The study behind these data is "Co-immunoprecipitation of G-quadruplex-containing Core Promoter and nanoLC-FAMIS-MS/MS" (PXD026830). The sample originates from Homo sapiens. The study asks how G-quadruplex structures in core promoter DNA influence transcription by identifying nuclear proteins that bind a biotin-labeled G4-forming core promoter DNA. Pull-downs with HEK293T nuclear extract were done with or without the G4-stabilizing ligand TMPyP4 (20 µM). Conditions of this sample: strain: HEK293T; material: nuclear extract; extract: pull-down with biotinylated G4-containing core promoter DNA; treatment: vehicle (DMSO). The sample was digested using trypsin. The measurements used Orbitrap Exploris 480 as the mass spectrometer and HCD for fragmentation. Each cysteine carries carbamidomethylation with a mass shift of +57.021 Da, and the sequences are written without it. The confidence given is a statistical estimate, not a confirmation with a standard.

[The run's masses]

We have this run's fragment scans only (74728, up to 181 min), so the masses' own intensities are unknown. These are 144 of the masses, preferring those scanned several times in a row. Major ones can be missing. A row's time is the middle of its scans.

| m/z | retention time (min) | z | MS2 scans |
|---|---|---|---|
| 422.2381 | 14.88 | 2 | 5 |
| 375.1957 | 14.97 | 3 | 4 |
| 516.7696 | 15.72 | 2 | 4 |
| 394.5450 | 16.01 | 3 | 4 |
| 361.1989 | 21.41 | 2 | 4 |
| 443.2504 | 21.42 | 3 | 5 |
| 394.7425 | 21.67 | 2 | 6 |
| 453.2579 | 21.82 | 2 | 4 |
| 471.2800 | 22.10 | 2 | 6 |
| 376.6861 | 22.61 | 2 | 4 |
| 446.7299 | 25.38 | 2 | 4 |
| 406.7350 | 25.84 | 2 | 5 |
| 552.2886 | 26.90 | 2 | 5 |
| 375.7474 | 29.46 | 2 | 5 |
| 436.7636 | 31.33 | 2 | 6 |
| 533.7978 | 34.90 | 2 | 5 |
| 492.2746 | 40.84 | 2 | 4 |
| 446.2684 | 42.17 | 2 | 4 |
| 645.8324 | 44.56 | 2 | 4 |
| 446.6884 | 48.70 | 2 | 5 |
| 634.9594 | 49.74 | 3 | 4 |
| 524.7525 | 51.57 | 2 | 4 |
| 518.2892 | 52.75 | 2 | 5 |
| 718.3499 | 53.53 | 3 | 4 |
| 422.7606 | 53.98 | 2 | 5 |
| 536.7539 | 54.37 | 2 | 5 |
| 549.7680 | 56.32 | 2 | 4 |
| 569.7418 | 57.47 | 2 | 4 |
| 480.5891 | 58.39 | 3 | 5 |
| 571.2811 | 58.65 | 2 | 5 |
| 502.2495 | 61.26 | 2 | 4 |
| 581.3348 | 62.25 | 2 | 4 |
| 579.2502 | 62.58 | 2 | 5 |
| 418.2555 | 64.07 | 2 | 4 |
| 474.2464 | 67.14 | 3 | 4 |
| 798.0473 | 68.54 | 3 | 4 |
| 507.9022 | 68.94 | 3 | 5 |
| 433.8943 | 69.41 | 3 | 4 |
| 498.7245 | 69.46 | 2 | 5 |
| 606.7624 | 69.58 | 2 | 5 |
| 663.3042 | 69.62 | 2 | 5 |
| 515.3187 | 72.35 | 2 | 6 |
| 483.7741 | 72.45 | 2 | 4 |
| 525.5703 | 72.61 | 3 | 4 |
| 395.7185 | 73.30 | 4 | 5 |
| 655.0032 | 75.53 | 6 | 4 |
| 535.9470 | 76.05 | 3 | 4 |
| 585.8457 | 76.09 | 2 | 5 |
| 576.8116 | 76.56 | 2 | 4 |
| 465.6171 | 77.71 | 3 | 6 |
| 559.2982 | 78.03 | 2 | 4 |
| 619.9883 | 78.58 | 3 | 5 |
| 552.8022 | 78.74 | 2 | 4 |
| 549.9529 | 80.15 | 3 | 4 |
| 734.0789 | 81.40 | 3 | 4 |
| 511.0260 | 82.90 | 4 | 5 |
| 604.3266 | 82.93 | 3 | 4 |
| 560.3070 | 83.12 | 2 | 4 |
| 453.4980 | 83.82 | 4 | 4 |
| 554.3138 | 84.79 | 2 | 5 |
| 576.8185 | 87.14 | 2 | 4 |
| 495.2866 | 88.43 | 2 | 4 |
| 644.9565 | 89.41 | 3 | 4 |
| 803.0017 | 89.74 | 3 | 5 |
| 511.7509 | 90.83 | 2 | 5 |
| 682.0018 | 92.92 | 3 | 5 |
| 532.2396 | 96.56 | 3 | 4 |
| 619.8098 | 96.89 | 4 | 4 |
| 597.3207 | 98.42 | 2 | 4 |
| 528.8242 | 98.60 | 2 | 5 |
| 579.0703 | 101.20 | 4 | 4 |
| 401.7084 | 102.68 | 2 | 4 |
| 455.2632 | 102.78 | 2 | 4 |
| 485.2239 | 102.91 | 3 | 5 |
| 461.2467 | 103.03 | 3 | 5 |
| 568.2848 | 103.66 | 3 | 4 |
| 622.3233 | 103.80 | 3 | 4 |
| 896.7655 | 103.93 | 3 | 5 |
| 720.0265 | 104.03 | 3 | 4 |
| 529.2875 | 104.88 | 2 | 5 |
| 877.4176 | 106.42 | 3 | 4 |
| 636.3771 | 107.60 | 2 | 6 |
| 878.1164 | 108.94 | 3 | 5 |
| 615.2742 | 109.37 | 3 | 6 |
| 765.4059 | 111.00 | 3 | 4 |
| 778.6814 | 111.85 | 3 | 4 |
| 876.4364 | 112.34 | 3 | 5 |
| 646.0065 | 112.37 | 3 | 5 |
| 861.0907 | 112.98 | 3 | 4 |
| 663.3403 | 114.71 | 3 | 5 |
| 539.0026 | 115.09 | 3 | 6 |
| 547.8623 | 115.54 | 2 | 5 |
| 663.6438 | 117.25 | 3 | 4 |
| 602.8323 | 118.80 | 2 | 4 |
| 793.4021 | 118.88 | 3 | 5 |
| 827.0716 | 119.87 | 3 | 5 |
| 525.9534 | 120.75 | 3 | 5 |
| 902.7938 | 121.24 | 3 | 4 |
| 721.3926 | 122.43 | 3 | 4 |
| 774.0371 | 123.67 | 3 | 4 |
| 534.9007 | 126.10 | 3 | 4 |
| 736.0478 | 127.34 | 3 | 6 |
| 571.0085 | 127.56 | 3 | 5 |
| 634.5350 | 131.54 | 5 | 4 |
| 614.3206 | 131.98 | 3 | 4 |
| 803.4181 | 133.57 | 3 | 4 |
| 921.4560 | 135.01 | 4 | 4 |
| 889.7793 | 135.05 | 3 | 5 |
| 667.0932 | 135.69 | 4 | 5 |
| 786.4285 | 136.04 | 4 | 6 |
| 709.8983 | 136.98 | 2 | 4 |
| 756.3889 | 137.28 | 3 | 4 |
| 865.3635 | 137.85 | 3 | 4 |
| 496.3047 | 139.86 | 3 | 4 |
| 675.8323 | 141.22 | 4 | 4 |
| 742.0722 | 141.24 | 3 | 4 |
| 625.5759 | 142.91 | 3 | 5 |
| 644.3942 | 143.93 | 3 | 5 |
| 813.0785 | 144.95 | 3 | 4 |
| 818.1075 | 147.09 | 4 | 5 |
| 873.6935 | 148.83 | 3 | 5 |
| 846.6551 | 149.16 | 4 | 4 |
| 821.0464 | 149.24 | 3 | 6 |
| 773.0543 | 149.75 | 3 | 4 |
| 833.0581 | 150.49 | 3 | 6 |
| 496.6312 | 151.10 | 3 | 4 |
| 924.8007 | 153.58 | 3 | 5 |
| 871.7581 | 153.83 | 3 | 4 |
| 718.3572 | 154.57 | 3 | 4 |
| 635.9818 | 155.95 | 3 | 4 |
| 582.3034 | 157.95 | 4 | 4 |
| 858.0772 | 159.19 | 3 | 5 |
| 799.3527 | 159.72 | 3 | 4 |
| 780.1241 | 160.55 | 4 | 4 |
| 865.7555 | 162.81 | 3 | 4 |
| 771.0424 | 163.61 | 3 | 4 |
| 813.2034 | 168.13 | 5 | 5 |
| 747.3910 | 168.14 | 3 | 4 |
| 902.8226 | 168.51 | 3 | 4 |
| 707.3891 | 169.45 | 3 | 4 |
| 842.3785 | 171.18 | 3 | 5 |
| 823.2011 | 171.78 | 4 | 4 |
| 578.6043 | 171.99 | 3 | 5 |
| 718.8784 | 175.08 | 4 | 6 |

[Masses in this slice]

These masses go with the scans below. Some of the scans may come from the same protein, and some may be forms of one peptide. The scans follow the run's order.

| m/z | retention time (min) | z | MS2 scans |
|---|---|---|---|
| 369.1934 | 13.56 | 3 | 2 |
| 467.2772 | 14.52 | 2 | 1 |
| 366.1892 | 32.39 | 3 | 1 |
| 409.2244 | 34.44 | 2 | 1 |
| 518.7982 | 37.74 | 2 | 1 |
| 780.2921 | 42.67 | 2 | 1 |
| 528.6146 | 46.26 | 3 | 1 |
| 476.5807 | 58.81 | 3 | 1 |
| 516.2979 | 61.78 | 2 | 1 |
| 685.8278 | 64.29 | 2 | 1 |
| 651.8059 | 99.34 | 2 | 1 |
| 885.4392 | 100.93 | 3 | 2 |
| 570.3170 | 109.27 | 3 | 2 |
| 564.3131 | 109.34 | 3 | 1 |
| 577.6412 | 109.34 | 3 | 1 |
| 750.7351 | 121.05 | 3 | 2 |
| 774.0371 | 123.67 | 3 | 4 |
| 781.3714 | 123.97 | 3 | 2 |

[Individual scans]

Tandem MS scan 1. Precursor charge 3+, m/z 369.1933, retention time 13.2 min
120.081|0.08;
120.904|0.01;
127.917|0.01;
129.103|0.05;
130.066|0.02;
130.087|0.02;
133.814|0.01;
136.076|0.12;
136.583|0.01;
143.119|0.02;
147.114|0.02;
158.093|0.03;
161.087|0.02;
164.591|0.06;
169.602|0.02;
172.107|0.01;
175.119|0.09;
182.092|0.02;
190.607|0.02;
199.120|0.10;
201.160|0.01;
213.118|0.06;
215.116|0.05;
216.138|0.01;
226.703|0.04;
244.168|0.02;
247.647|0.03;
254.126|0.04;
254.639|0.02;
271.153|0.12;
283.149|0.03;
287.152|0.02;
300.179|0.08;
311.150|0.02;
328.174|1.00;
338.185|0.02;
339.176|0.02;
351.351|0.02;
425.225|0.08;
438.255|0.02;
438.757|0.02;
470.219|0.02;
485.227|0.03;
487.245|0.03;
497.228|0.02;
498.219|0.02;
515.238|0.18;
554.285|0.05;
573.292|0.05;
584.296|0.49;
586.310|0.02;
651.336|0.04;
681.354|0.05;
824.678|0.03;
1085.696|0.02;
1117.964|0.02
Suggested sequence: NRGPPPS(-18.01)WGR
Confidence: 85%
Protein: Serine/arginine-rich splicing factor 3 (SRSF3, P84103)
Annotated peaks: 158.093: y1-NH3+, 164.591: b3++, 175.119: y1+, 213.118: b4++, 215.116: y2-NH3+, 254.126: b2-NH3+, 271.153: b2+, 300.179: a3+, 311.150: b3-NH3+, 328.174: b3+, 425.225: b4+, 470.219: y4-NH3+, 487.245: y4+, 584.296: y5+, 681.354: y6+

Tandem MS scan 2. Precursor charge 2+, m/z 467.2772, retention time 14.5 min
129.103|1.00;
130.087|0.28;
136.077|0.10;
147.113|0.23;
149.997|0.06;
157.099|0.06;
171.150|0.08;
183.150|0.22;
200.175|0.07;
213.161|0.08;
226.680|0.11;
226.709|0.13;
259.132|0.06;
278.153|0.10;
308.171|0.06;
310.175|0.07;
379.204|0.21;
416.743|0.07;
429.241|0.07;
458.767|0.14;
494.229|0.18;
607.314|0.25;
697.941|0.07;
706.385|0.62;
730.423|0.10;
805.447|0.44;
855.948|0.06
Suggested sequence: KVVLDTMK
Confidence: 99%
Protein: KRR1 small subunit processome component homolog (KRR1, Q13601)
Annotated peaks: 129.103: y1-H2O+, 130.087: y1-NH3+, 147.113: y1+, 200.175: a2+, 213.161: VL internal, 278.153: y2+, 379.204: y3+, 458.767: p-NH3++, 494.229: y4+, 607.314: y5+, 706.385: y6+, 805.447: y7+

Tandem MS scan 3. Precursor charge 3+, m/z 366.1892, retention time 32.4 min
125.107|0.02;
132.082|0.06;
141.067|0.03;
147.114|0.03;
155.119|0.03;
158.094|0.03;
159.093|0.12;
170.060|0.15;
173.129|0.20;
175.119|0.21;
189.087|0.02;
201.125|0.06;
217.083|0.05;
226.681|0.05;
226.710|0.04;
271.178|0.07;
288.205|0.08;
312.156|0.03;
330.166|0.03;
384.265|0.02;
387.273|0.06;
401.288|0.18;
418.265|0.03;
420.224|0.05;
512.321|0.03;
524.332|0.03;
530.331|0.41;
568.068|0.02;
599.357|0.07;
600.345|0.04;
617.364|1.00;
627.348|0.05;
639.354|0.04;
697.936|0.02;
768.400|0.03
Suggested sequence: WAAEDHVLR
Confidence: 99%
Protein: MSL complex subunit 3 (MSL3, Q8N5Y2)
Annotated peaks: 158.094: y1-NH3+, 159.093: immonium W, 175.119: y1+, 271.178: y2-NH3+, 288.205: y2+, 387.273: y3+, 420.224: y7++, 524.332: y4+, 639.354: y5+, 768.400: y6+

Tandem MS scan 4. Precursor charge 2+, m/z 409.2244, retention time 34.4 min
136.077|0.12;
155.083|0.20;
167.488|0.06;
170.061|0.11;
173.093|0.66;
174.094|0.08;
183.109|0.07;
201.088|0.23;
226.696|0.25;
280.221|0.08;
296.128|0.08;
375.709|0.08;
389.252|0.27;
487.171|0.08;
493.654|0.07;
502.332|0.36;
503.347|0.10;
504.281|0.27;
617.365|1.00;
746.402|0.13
Suggested sequence: AEDITRL
Confidence: 98%
Protein: Homeobox protein Hox-C4 (HOXC4, P09017)
Annotated peaks: 173.093: a2+, 201.088: b2+, 389.252: y3+, 502.332: y4+, 617.365: y5+, 746.402: y6+

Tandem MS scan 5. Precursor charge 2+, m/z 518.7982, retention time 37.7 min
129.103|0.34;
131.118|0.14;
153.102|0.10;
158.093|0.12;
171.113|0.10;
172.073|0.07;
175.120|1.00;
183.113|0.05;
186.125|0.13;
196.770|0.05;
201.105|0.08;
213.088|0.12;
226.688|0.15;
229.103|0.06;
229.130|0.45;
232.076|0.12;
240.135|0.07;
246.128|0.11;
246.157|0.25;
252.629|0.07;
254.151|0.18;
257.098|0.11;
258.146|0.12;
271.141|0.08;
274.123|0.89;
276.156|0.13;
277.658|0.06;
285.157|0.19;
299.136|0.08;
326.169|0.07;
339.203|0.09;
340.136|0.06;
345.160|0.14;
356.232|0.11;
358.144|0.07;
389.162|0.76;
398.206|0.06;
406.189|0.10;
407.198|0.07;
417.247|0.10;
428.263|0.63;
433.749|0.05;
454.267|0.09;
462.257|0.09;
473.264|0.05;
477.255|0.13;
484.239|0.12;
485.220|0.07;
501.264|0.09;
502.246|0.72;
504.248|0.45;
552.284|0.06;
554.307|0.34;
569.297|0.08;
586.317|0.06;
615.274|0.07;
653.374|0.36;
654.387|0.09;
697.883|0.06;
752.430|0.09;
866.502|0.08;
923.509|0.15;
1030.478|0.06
Suggested sequence: LGNVVHIER
Confidence: 99%
Protein: Ribosomal protein eL22-like (RPL22L1, Q6P5R6)
Annotated peaks: 153.102: b2-H2O+, 158.093: y1-NH3+, 171.113: b2+, 175.120: y1+, 271.141: GNV internal, 277.658: y4++, 285.157: b3+, 417.247: y3+, 433.749: y7++, 462.257: y8++, 554.307: y4+, 653.374: y5+, 923.509: y8+

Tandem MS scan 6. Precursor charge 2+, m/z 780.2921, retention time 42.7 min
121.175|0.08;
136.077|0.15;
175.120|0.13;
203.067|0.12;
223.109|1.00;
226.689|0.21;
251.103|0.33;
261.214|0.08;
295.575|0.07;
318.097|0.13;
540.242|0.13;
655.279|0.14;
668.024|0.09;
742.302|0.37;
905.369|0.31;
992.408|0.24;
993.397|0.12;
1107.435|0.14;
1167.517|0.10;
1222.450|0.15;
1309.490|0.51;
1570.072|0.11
Suggested sequence: SYSDDSYSDYSDR
Confidence: 99%
Protein: G patch domain-containing protein 8 (GPATCH8, Q9UKJ3)
Annotated peaks: 136.077: immonium Y, 175.120: y1+, 203.067: SD internal, 223.109: a2+, 251.103: b2+, 318.097: SDD internal, 540.242: y4+, 655.279: y5+, 742.302: y6+, 905.369: y7+, 992.408: y8+, 1107.435: y9+, 1222.450: y10+, 1309.490: y11+

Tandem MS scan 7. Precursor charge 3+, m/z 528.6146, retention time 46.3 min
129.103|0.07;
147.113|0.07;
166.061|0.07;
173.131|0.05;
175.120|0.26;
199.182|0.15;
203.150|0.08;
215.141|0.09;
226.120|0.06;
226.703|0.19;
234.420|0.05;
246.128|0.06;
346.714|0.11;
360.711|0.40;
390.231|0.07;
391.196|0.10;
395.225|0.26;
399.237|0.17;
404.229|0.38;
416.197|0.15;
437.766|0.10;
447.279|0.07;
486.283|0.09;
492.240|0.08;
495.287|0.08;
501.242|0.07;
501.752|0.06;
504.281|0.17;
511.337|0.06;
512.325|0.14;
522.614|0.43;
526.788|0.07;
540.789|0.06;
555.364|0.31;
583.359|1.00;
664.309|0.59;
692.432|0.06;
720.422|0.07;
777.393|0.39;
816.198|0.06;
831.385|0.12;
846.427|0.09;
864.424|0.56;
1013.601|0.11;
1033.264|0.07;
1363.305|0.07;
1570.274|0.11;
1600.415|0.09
Suggested sequence: RIEIAHSLCLSER
Confidence: 99%
Protein: Homeobox protein Hox-C4 (HOXC4, P09017)
Annotated peaks: 175.120: y1+, 360.711: b6++, 391.196: y3+, 395.225: b7-H2O++, 399.237: b3+, 404.229: b7++, 492.240: y8-H2O++, 495.287: b4-NH3+, 501.242: y8++, 504.281: y4+, 512.325: b4+, 522.614: p-H2O+++, 540.789: b9++, 555.364: a5+, 583.359: b5+, 664.309: y5+, 720.422: b6+, 777.393: y6+, 846.427: y7-H2O+, 864.424: y7+

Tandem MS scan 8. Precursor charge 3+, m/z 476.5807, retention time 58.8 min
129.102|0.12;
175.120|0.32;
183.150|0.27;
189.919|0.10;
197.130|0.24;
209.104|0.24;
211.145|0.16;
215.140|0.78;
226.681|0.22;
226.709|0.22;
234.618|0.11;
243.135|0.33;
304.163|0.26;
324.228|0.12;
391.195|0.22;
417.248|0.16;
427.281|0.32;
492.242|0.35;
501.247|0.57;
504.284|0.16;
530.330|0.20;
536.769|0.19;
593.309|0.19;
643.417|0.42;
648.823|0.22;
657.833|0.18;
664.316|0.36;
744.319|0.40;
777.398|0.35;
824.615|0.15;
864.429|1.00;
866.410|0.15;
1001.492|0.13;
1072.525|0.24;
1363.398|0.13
Against scan 7, the neutral mass is about 156.10 Da lighter. Shared peaks include that scan's y1+, y3+, y4+, y5+, y6+, y7+ and y8++. Moved by the same mass: that scan's b3+ to 243.135 (b2+ here).
Suggested sequence: IEIAHSLCLSER
Confidence: 99%
Protein: Homeobox protein Hox-C4 (HOXC4, P09017)
Annotated peaks: 175.120: y1+, 209.104: AH internal, 215.140: a2+, 243.135: b2+, 304.163: y2+, 391.195: y3+, 492.242: y8-H2O++, 501.247: y8++, 504.284: y4+, 536.769: y9++, 593.309: y10++, 648.823: y11-H2O++, 657.833: y11++, 664.316: y5+, 777.398: y6+, 864.429: y7+, 1001.492: y8+, 1072.525: y9+

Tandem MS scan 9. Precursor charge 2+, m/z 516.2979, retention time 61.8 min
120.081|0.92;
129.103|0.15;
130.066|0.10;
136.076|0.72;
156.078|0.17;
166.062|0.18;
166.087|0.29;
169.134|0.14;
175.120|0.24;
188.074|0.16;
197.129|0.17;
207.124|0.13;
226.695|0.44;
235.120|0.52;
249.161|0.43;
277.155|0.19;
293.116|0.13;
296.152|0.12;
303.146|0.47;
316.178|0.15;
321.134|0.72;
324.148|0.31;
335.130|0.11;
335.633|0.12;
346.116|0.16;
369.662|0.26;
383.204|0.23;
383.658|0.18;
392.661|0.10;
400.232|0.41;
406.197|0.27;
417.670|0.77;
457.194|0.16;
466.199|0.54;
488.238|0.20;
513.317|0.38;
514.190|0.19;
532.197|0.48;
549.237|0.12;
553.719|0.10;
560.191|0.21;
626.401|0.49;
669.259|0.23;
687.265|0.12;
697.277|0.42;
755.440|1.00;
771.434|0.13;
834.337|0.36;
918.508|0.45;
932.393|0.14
Suggested sequence: IYEILPQR
Confidence: 99%
Protein: CXXC-type zinc finger protein 1 (CXXC1, Q9P0U4)
Annotated peaks: 136.076: immonium Y, 175.120: y1+, 249.161: a2+, 277.155: b2+, 383.204: y3-NH3+, 400.232: y3+, 406.197: b3+, 513.317: y4+, 626.401: y5+, 755.440: y6+, 918.508: y7+

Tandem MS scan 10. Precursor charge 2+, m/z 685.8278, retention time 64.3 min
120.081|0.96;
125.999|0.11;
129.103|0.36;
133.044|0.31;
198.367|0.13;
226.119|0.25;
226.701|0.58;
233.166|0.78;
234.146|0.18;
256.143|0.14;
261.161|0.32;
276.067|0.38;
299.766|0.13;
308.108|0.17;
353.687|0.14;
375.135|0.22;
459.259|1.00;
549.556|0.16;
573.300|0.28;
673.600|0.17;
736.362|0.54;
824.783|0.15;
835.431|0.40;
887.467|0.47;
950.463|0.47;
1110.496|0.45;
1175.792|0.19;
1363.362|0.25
Suggested sequence: LFCDVYNPQSK
Confidence: 90%
Protein: CXXC-type zinc finger protein 1 (CXXC1, Q9P0U4)
Annotated peaks: 120.081: immonium F, 129.103: y1-H2O+, 133.044: immonium C(cam), 226.119: PQ internal, 233.166: a2+, 234.146: y2+, 261.161: b2+, 276.067: CD internal, 308.108: FC internal, 375.135: CDV internal, 459.259: y4+, 573.300: y5+, 736.362: y6+, 835.431: y7+, 950.463: y8+, 1110.496: y9+

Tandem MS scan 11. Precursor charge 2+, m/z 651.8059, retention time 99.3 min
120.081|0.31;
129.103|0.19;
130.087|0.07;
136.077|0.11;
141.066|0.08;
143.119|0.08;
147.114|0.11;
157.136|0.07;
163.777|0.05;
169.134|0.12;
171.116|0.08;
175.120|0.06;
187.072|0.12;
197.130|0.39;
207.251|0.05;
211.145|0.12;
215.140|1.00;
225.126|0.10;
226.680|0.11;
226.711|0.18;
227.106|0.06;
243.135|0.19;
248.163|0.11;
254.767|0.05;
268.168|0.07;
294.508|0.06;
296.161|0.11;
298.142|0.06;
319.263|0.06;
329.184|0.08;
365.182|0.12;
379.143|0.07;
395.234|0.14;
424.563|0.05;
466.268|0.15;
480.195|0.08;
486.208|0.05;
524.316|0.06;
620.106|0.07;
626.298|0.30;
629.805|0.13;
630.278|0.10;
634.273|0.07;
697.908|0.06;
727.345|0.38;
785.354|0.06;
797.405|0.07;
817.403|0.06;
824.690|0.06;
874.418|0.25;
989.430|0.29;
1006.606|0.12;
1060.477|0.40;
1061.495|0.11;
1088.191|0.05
Suggested sequence: ELADFTCAFTK
Confidence: 99%
Protein: Structure-specific endonuclease subunit EME1 (EME1, Q96AY2)
Annotated peaks: 120.081: immonium F, 129.103: y1-H2O+, 130.087: y1-NH3+, 147.114: y1+, 187.072: AD internal, 215.140: a2+, 225.126: b2-H2O+, 243.135: b2+, 248.163: y2+, 296.161: b3-H2O+, 379.143: CAF internal, 395.234: y3+, 466.268: y4+, 480.195: FTCA internal, 626.298: y5+, 727.345: y6+, 874.418: y7+, 989.430: y8+, 1060.477: y9+

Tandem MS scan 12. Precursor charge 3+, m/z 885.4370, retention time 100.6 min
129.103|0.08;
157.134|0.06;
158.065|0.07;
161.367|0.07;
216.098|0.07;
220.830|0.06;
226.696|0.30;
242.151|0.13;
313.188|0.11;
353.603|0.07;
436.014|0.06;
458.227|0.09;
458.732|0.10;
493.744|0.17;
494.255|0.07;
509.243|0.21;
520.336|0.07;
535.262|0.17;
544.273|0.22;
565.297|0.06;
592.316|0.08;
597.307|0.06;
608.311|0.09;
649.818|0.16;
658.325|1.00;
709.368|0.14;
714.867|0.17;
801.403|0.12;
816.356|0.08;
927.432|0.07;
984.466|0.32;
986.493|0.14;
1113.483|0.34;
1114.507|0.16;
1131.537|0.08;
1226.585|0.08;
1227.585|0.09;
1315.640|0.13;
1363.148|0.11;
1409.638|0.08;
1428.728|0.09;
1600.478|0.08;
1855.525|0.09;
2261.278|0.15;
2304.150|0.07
Suggested sequence: ALNEHHVNATLDLIEGSMTVCTTK
Confidence: 99%
Protein: KRR1 small subunit processome component homolog (KRR1, Q13601)
Annotated peaks: 129.103: y1-H2O+, 157.134: a2+, 458.227: b8++, 458.732: b8++ isotope, 493.744: b9++, 509.243: y4+, 535.262: b10-H2O++, 544.273: b10++, 608.311: y5+, 649.818: b12-NH3++, 658.325: b12++, 709.368: y6+, 714.867: b13++, 801.403: b7+, 927.432: y8+, 984.466: y9+, 986.493: b9+, 1113.483: y10+, 1226.585: y11+, 1227.585: y11+ isotope, 1315.640: b12+, 1428.728: b13+

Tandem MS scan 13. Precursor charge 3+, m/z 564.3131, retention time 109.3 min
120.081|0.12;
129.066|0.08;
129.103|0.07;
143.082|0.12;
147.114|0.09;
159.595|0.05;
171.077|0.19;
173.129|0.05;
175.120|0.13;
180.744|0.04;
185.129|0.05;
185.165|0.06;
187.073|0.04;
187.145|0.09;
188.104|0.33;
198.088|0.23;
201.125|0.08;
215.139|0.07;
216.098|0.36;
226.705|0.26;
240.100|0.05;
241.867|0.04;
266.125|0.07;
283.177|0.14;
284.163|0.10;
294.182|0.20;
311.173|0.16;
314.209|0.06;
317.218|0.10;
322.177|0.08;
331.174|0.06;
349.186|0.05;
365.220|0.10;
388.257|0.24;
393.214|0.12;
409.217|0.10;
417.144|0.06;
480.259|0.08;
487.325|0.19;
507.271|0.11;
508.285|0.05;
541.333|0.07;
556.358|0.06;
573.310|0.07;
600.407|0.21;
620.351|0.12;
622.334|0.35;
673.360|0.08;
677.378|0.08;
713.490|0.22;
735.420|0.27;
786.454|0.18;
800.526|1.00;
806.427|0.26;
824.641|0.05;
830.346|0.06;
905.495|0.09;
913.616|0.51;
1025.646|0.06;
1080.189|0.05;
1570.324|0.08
Suggested sequence: HQQLLGEVLT(-18.01)QLSSR
Confidence: 35%
Protein: Cullin-1 (CUL1, Q13616), if the peptide is right
Annotated peaks: 175.120: y1+, 266.125: b2+, 331.174: y3-H2O+, 349.186: y3+, 507.271: b4+, 573.310: y5-NH3+, 620.351: b5+, 673.360: y6+, 677.378: b6+, 786.454: y7+, 806.427: b7+, 905.495: b8+

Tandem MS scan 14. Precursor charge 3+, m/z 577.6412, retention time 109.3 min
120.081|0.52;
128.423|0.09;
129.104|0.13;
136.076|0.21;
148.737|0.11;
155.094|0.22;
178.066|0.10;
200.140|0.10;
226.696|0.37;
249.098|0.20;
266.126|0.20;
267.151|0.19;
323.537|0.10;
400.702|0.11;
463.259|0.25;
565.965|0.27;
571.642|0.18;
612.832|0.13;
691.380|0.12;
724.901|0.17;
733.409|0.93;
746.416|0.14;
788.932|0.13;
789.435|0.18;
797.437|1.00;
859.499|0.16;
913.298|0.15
Suggested sequence: no peptide assigned

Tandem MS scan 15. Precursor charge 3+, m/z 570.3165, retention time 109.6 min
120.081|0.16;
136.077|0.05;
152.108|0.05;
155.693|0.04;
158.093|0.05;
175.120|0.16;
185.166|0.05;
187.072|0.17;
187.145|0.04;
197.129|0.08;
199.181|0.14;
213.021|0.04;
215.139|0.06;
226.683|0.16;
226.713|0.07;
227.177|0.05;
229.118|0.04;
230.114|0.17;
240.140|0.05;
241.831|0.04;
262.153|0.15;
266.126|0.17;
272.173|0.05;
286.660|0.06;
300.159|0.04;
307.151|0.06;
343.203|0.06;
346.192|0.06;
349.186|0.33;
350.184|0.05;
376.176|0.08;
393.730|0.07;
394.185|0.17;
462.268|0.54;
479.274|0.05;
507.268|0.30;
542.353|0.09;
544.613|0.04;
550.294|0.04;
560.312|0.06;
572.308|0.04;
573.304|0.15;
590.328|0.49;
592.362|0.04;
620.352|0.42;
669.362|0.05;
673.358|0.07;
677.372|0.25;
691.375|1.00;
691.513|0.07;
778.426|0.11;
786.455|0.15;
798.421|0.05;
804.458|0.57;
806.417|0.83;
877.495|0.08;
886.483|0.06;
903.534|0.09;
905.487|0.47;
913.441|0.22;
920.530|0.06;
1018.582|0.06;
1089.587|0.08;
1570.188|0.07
Suggested sequence: HQQLLGEVLTQLSSR
Confidence: 99%
Protein: Cullin-1 (CUL1, Q13616)
Annotated peaks: 158.093: y1-NH3+, 175.120: y1+, 187.072: GE internal, 187.145: LT-CO internal, 197.129: LT-H2O internal, 199.181: LL-CO internal, 215.139: LT internal, 227.177: LL internal, 229.118: EV internal, 230.114: TQ internal, 262.153: y2+, 266.126: b2+, 286.660: y5-H2O++, 300.159: LGE internal, 346.192: y6++, 349.186: y3+, 376.176: b3-H2O+, 393.730: y7-H2O++, 394.185: b3+, 462.268: y4+, 479.274: a4+, 507.268: b4+, 560.312: b10++, 572.308: y5-H2O+, 573.304: y5-NH3+, 590.328: y5+, 592.362: a5+, 620.352: b5+, 673.358: y6-H2O+, 677.372: b6+, 691.375: y6+, 778.426: a7+, 786.455: y14++, 804.458: y7+, 806.417: b7+, 877.495: a8+, 903.534: y8+, 905.487: b8+, 1018.582: b9+, 1089.587: y10+

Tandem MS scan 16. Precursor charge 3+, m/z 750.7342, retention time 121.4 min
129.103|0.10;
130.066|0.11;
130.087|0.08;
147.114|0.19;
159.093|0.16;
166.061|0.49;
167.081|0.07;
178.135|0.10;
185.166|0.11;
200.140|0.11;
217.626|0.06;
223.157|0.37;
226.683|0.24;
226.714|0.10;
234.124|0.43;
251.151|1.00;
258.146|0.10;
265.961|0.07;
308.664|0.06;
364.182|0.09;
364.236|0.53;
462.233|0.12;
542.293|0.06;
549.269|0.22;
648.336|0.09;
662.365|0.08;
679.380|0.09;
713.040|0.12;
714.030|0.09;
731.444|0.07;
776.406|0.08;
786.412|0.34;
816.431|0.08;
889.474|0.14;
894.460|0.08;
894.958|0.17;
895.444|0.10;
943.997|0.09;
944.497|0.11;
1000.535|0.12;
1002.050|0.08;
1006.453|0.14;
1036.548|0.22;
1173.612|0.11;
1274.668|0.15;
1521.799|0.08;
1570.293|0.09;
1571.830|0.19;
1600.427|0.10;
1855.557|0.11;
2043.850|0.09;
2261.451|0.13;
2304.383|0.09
Suggested sequence: IHLVSEPSITHFLQVSWEK
Confidence: 99%
Protein: DNA repair protein XRCC4 (XRCC4, Q13426)
Annotated peaks: 129.103: y1-H2O+, 130.066: y2-NH3++, 130.087: y1-NH3+, 147.114: y1+, 159.093: immonium W, 223.157: a2+, 251.151: b2+, 258.146: y2-H2O+, 364.236: b3+, 462.233: y3+, 549.269: y4+, 648.336: y5+, 679.380: b6+, 713.040: y18+++, 776.406: y6+, 786.412: y13++, 889.474: y7+, 894.460: y15++, 894.958: y15++ isotope, 943.997: y16++, 944.497: y16++ isotope, 1000.535: y17++, 1036.548: y8+, 1173.612: y9+, 1274.668: y10+, 1571.830: y13+

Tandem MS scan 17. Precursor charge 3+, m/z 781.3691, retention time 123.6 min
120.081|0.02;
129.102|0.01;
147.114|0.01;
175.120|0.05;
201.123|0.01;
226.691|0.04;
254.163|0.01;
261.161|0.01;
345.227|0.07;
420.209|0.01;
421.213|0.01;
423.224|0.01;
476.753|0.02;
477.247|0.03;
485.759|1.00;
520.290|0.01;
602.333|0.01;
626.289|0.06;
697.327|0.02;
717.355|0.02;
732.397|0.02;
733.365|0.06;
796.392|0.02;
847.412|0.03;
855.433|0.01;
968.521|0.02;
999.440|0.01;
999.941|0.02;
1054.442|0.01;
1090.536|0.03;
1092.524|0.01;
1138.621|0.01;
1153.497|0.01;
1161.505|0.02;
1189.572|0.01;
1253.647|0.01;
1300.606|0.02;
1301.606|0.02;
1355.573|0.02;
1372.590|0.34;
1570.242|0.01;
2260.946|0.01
Suggested sequence: NPPGFAFVEFEDPRDAADAVR, carrying a sodium ion in place of a proton (+21.982 Da) at an undetermined site
Confidence: 40%
Protein: Serine/arginine-rich splicing factor 3 (SRSF3, P84103), if the peptide is right
Annotated peaks: 120.081: immonium F, 175.120: y1+, 254.163: PR internal, 345.227: y3+, 476.753: y9-H2O++, 477.247: y9-NH3++, 485.759: y9++, 602.333: y6+, 626.289: PRDAAD internal, 717.355: y7+, 999.440: b18++, 999.941: b18++ isotope, 1355.573: b12-NH3+, 1372.590: b12+

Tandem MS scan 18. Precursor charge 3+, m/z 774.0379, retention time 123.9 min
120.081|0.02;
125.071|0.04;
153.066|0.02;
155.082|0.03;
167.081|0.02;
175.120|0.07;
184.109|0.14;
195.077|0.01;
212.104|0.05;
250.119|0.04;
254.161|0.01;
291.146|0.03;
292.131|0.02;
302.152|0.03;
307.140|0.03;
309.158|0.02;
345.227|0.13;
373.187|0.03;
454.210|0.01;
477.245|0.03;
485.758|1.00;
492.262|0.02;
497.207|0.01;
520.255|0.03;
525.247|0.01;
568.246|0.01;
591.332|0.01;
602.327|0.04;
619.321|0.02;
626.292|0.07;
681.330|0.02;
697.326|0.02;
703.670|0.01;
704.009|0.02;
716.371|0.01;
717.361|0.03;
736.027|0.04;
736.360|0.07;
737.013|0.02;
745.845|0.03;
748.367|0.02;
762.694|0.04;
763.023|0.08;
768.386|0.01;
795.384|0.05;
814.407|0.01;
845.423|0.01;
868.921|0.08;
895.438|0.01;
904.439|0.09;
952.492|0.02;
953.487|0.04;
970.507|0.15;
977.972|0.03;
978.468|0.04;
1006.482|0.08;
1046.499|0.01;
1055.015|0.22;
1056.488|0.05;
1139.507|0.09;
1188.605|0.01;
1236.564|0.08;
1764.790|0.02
Suggested sequence: NPPGFAFVEFEDPRDAADAVR
Confidence: 99%
Protein: Serine/arginine-rich splicing factor 3 (SRSF3, P84103)
Annotated peaks: 120.081: immonium F, 155.082: PG internal, 175.120: y1+, 184.109: a2+, 195.077: b2-NH3+, 212.104: b2+, 254.161: PR internal, 291.146: b3-H2O+, 292.131: b3-NH3+, 302.152: PGF internal, 309.158: b3+, 345.227: y3+, 373.187: PGFA internal, 477.245: y9-NH3++, 485.758: y9++, 520.255: PGFAF internal, 602.327: y6+, 626.292: PRDAAD internal, 681.330: y12++, 703.670: y19+++, 704.009: y19+++ isotope, 717.361: y7+, 736.027: y20+++, 736.360: y20+++ isotope, 745.845: y13++, 795.384: y14++, 868.921: y15++, 895.438: y16-H2O++, 904.439: y16++, 952.492: y9-H2O+, 953.487: y9-NH3+, 970.507: y9+, 977.972: y17++, 978.468: y17++ isotope, 1006.482: y18++, 1046.499: y19-NH3++, 1055.015: y19++

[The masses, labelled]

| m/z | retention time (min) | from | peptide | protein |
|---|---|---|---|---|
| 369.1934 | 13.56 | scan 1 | NRGPPPS(-18.01)WGR | SRSF3 |
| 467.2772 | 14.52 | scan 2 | KVVLDTMK | KRR1 |
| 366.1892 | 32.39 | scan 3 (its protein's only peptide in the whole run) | WAAEDHVLR | MSL3 (rests on one peptide) |
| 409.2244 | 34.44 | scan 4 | AEDITRL | HOXC4 |
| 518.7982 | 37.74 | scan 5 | LGNVVHIER | RPL22L1 |
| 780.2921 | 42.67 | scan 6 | SYSDDSYSDYSDR | GPATCH8 |
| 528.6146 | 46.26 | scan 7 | RIEIAHSLCLSER | HOXC4 |
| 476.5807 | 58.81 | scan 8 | IEIAHSLCLSER | HOXC4 |
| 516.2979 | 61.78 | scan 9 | IYEILPQR | CXXC1 |
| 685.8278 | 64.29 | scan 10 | LFCDVYNPQSK | CXXC1 |
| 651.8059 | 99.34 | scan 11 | ELADFTCAFTK | EME1 |
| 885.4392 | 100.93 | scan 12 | ALNEHHVNATLDLIEGSMTVCTTK | KRR1 |
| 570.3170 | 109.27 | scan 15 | HQQLLGEVLTQLSSR | CUL1 |
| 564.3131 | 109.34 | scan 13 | HQQLLGEVLT(-18.01)QLSSR (only a guess) | CUL1, if the peptide is right |
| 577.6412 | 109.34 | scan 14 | unlabelled | - |
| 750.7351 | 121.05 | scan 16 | IHLVSEPSITHFLQVSWEK | XRCC4 |
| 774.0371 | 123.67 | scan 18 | NPPGFAFVEFEDPRDAADAVR | SRSF3 |
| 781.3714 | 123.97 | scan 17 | NPPGFAFVEFEDPRDAADAVR with a sodium ion in place of a proton (+21.982 Da) (unlocalised) (only a guess) | SRSF3, if the peptide is right |

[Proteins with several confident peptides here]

- Scans 1 and 18: 2 peptides of Serine/arginine-rich splicing factor 3 (SRSF3, P84103). These scans cover residues 44-64 and 89-98 of its 164 residues. Scan 17 may belong here too.
- Scans 2 and 12: 2 peptides of KRR1 small subunit processome component homolog (KRR1, Q13601). These scans cover residues 82-105 and 204-211 of its 381 residues.
- Scans 4, 7 and 8: 3 peptides of Homeobox protein Hox-C4 (HOXC4, P09017). These scans cover residues 186-198 and 258-264 of its 264 residues.
- Scans 9 and 10: 2 peptides of CXXC-type zinc finger protein 1 (CXXC1, Q9P0U4). These scans cover residues 404-411 and 529-539 of its 656 residues.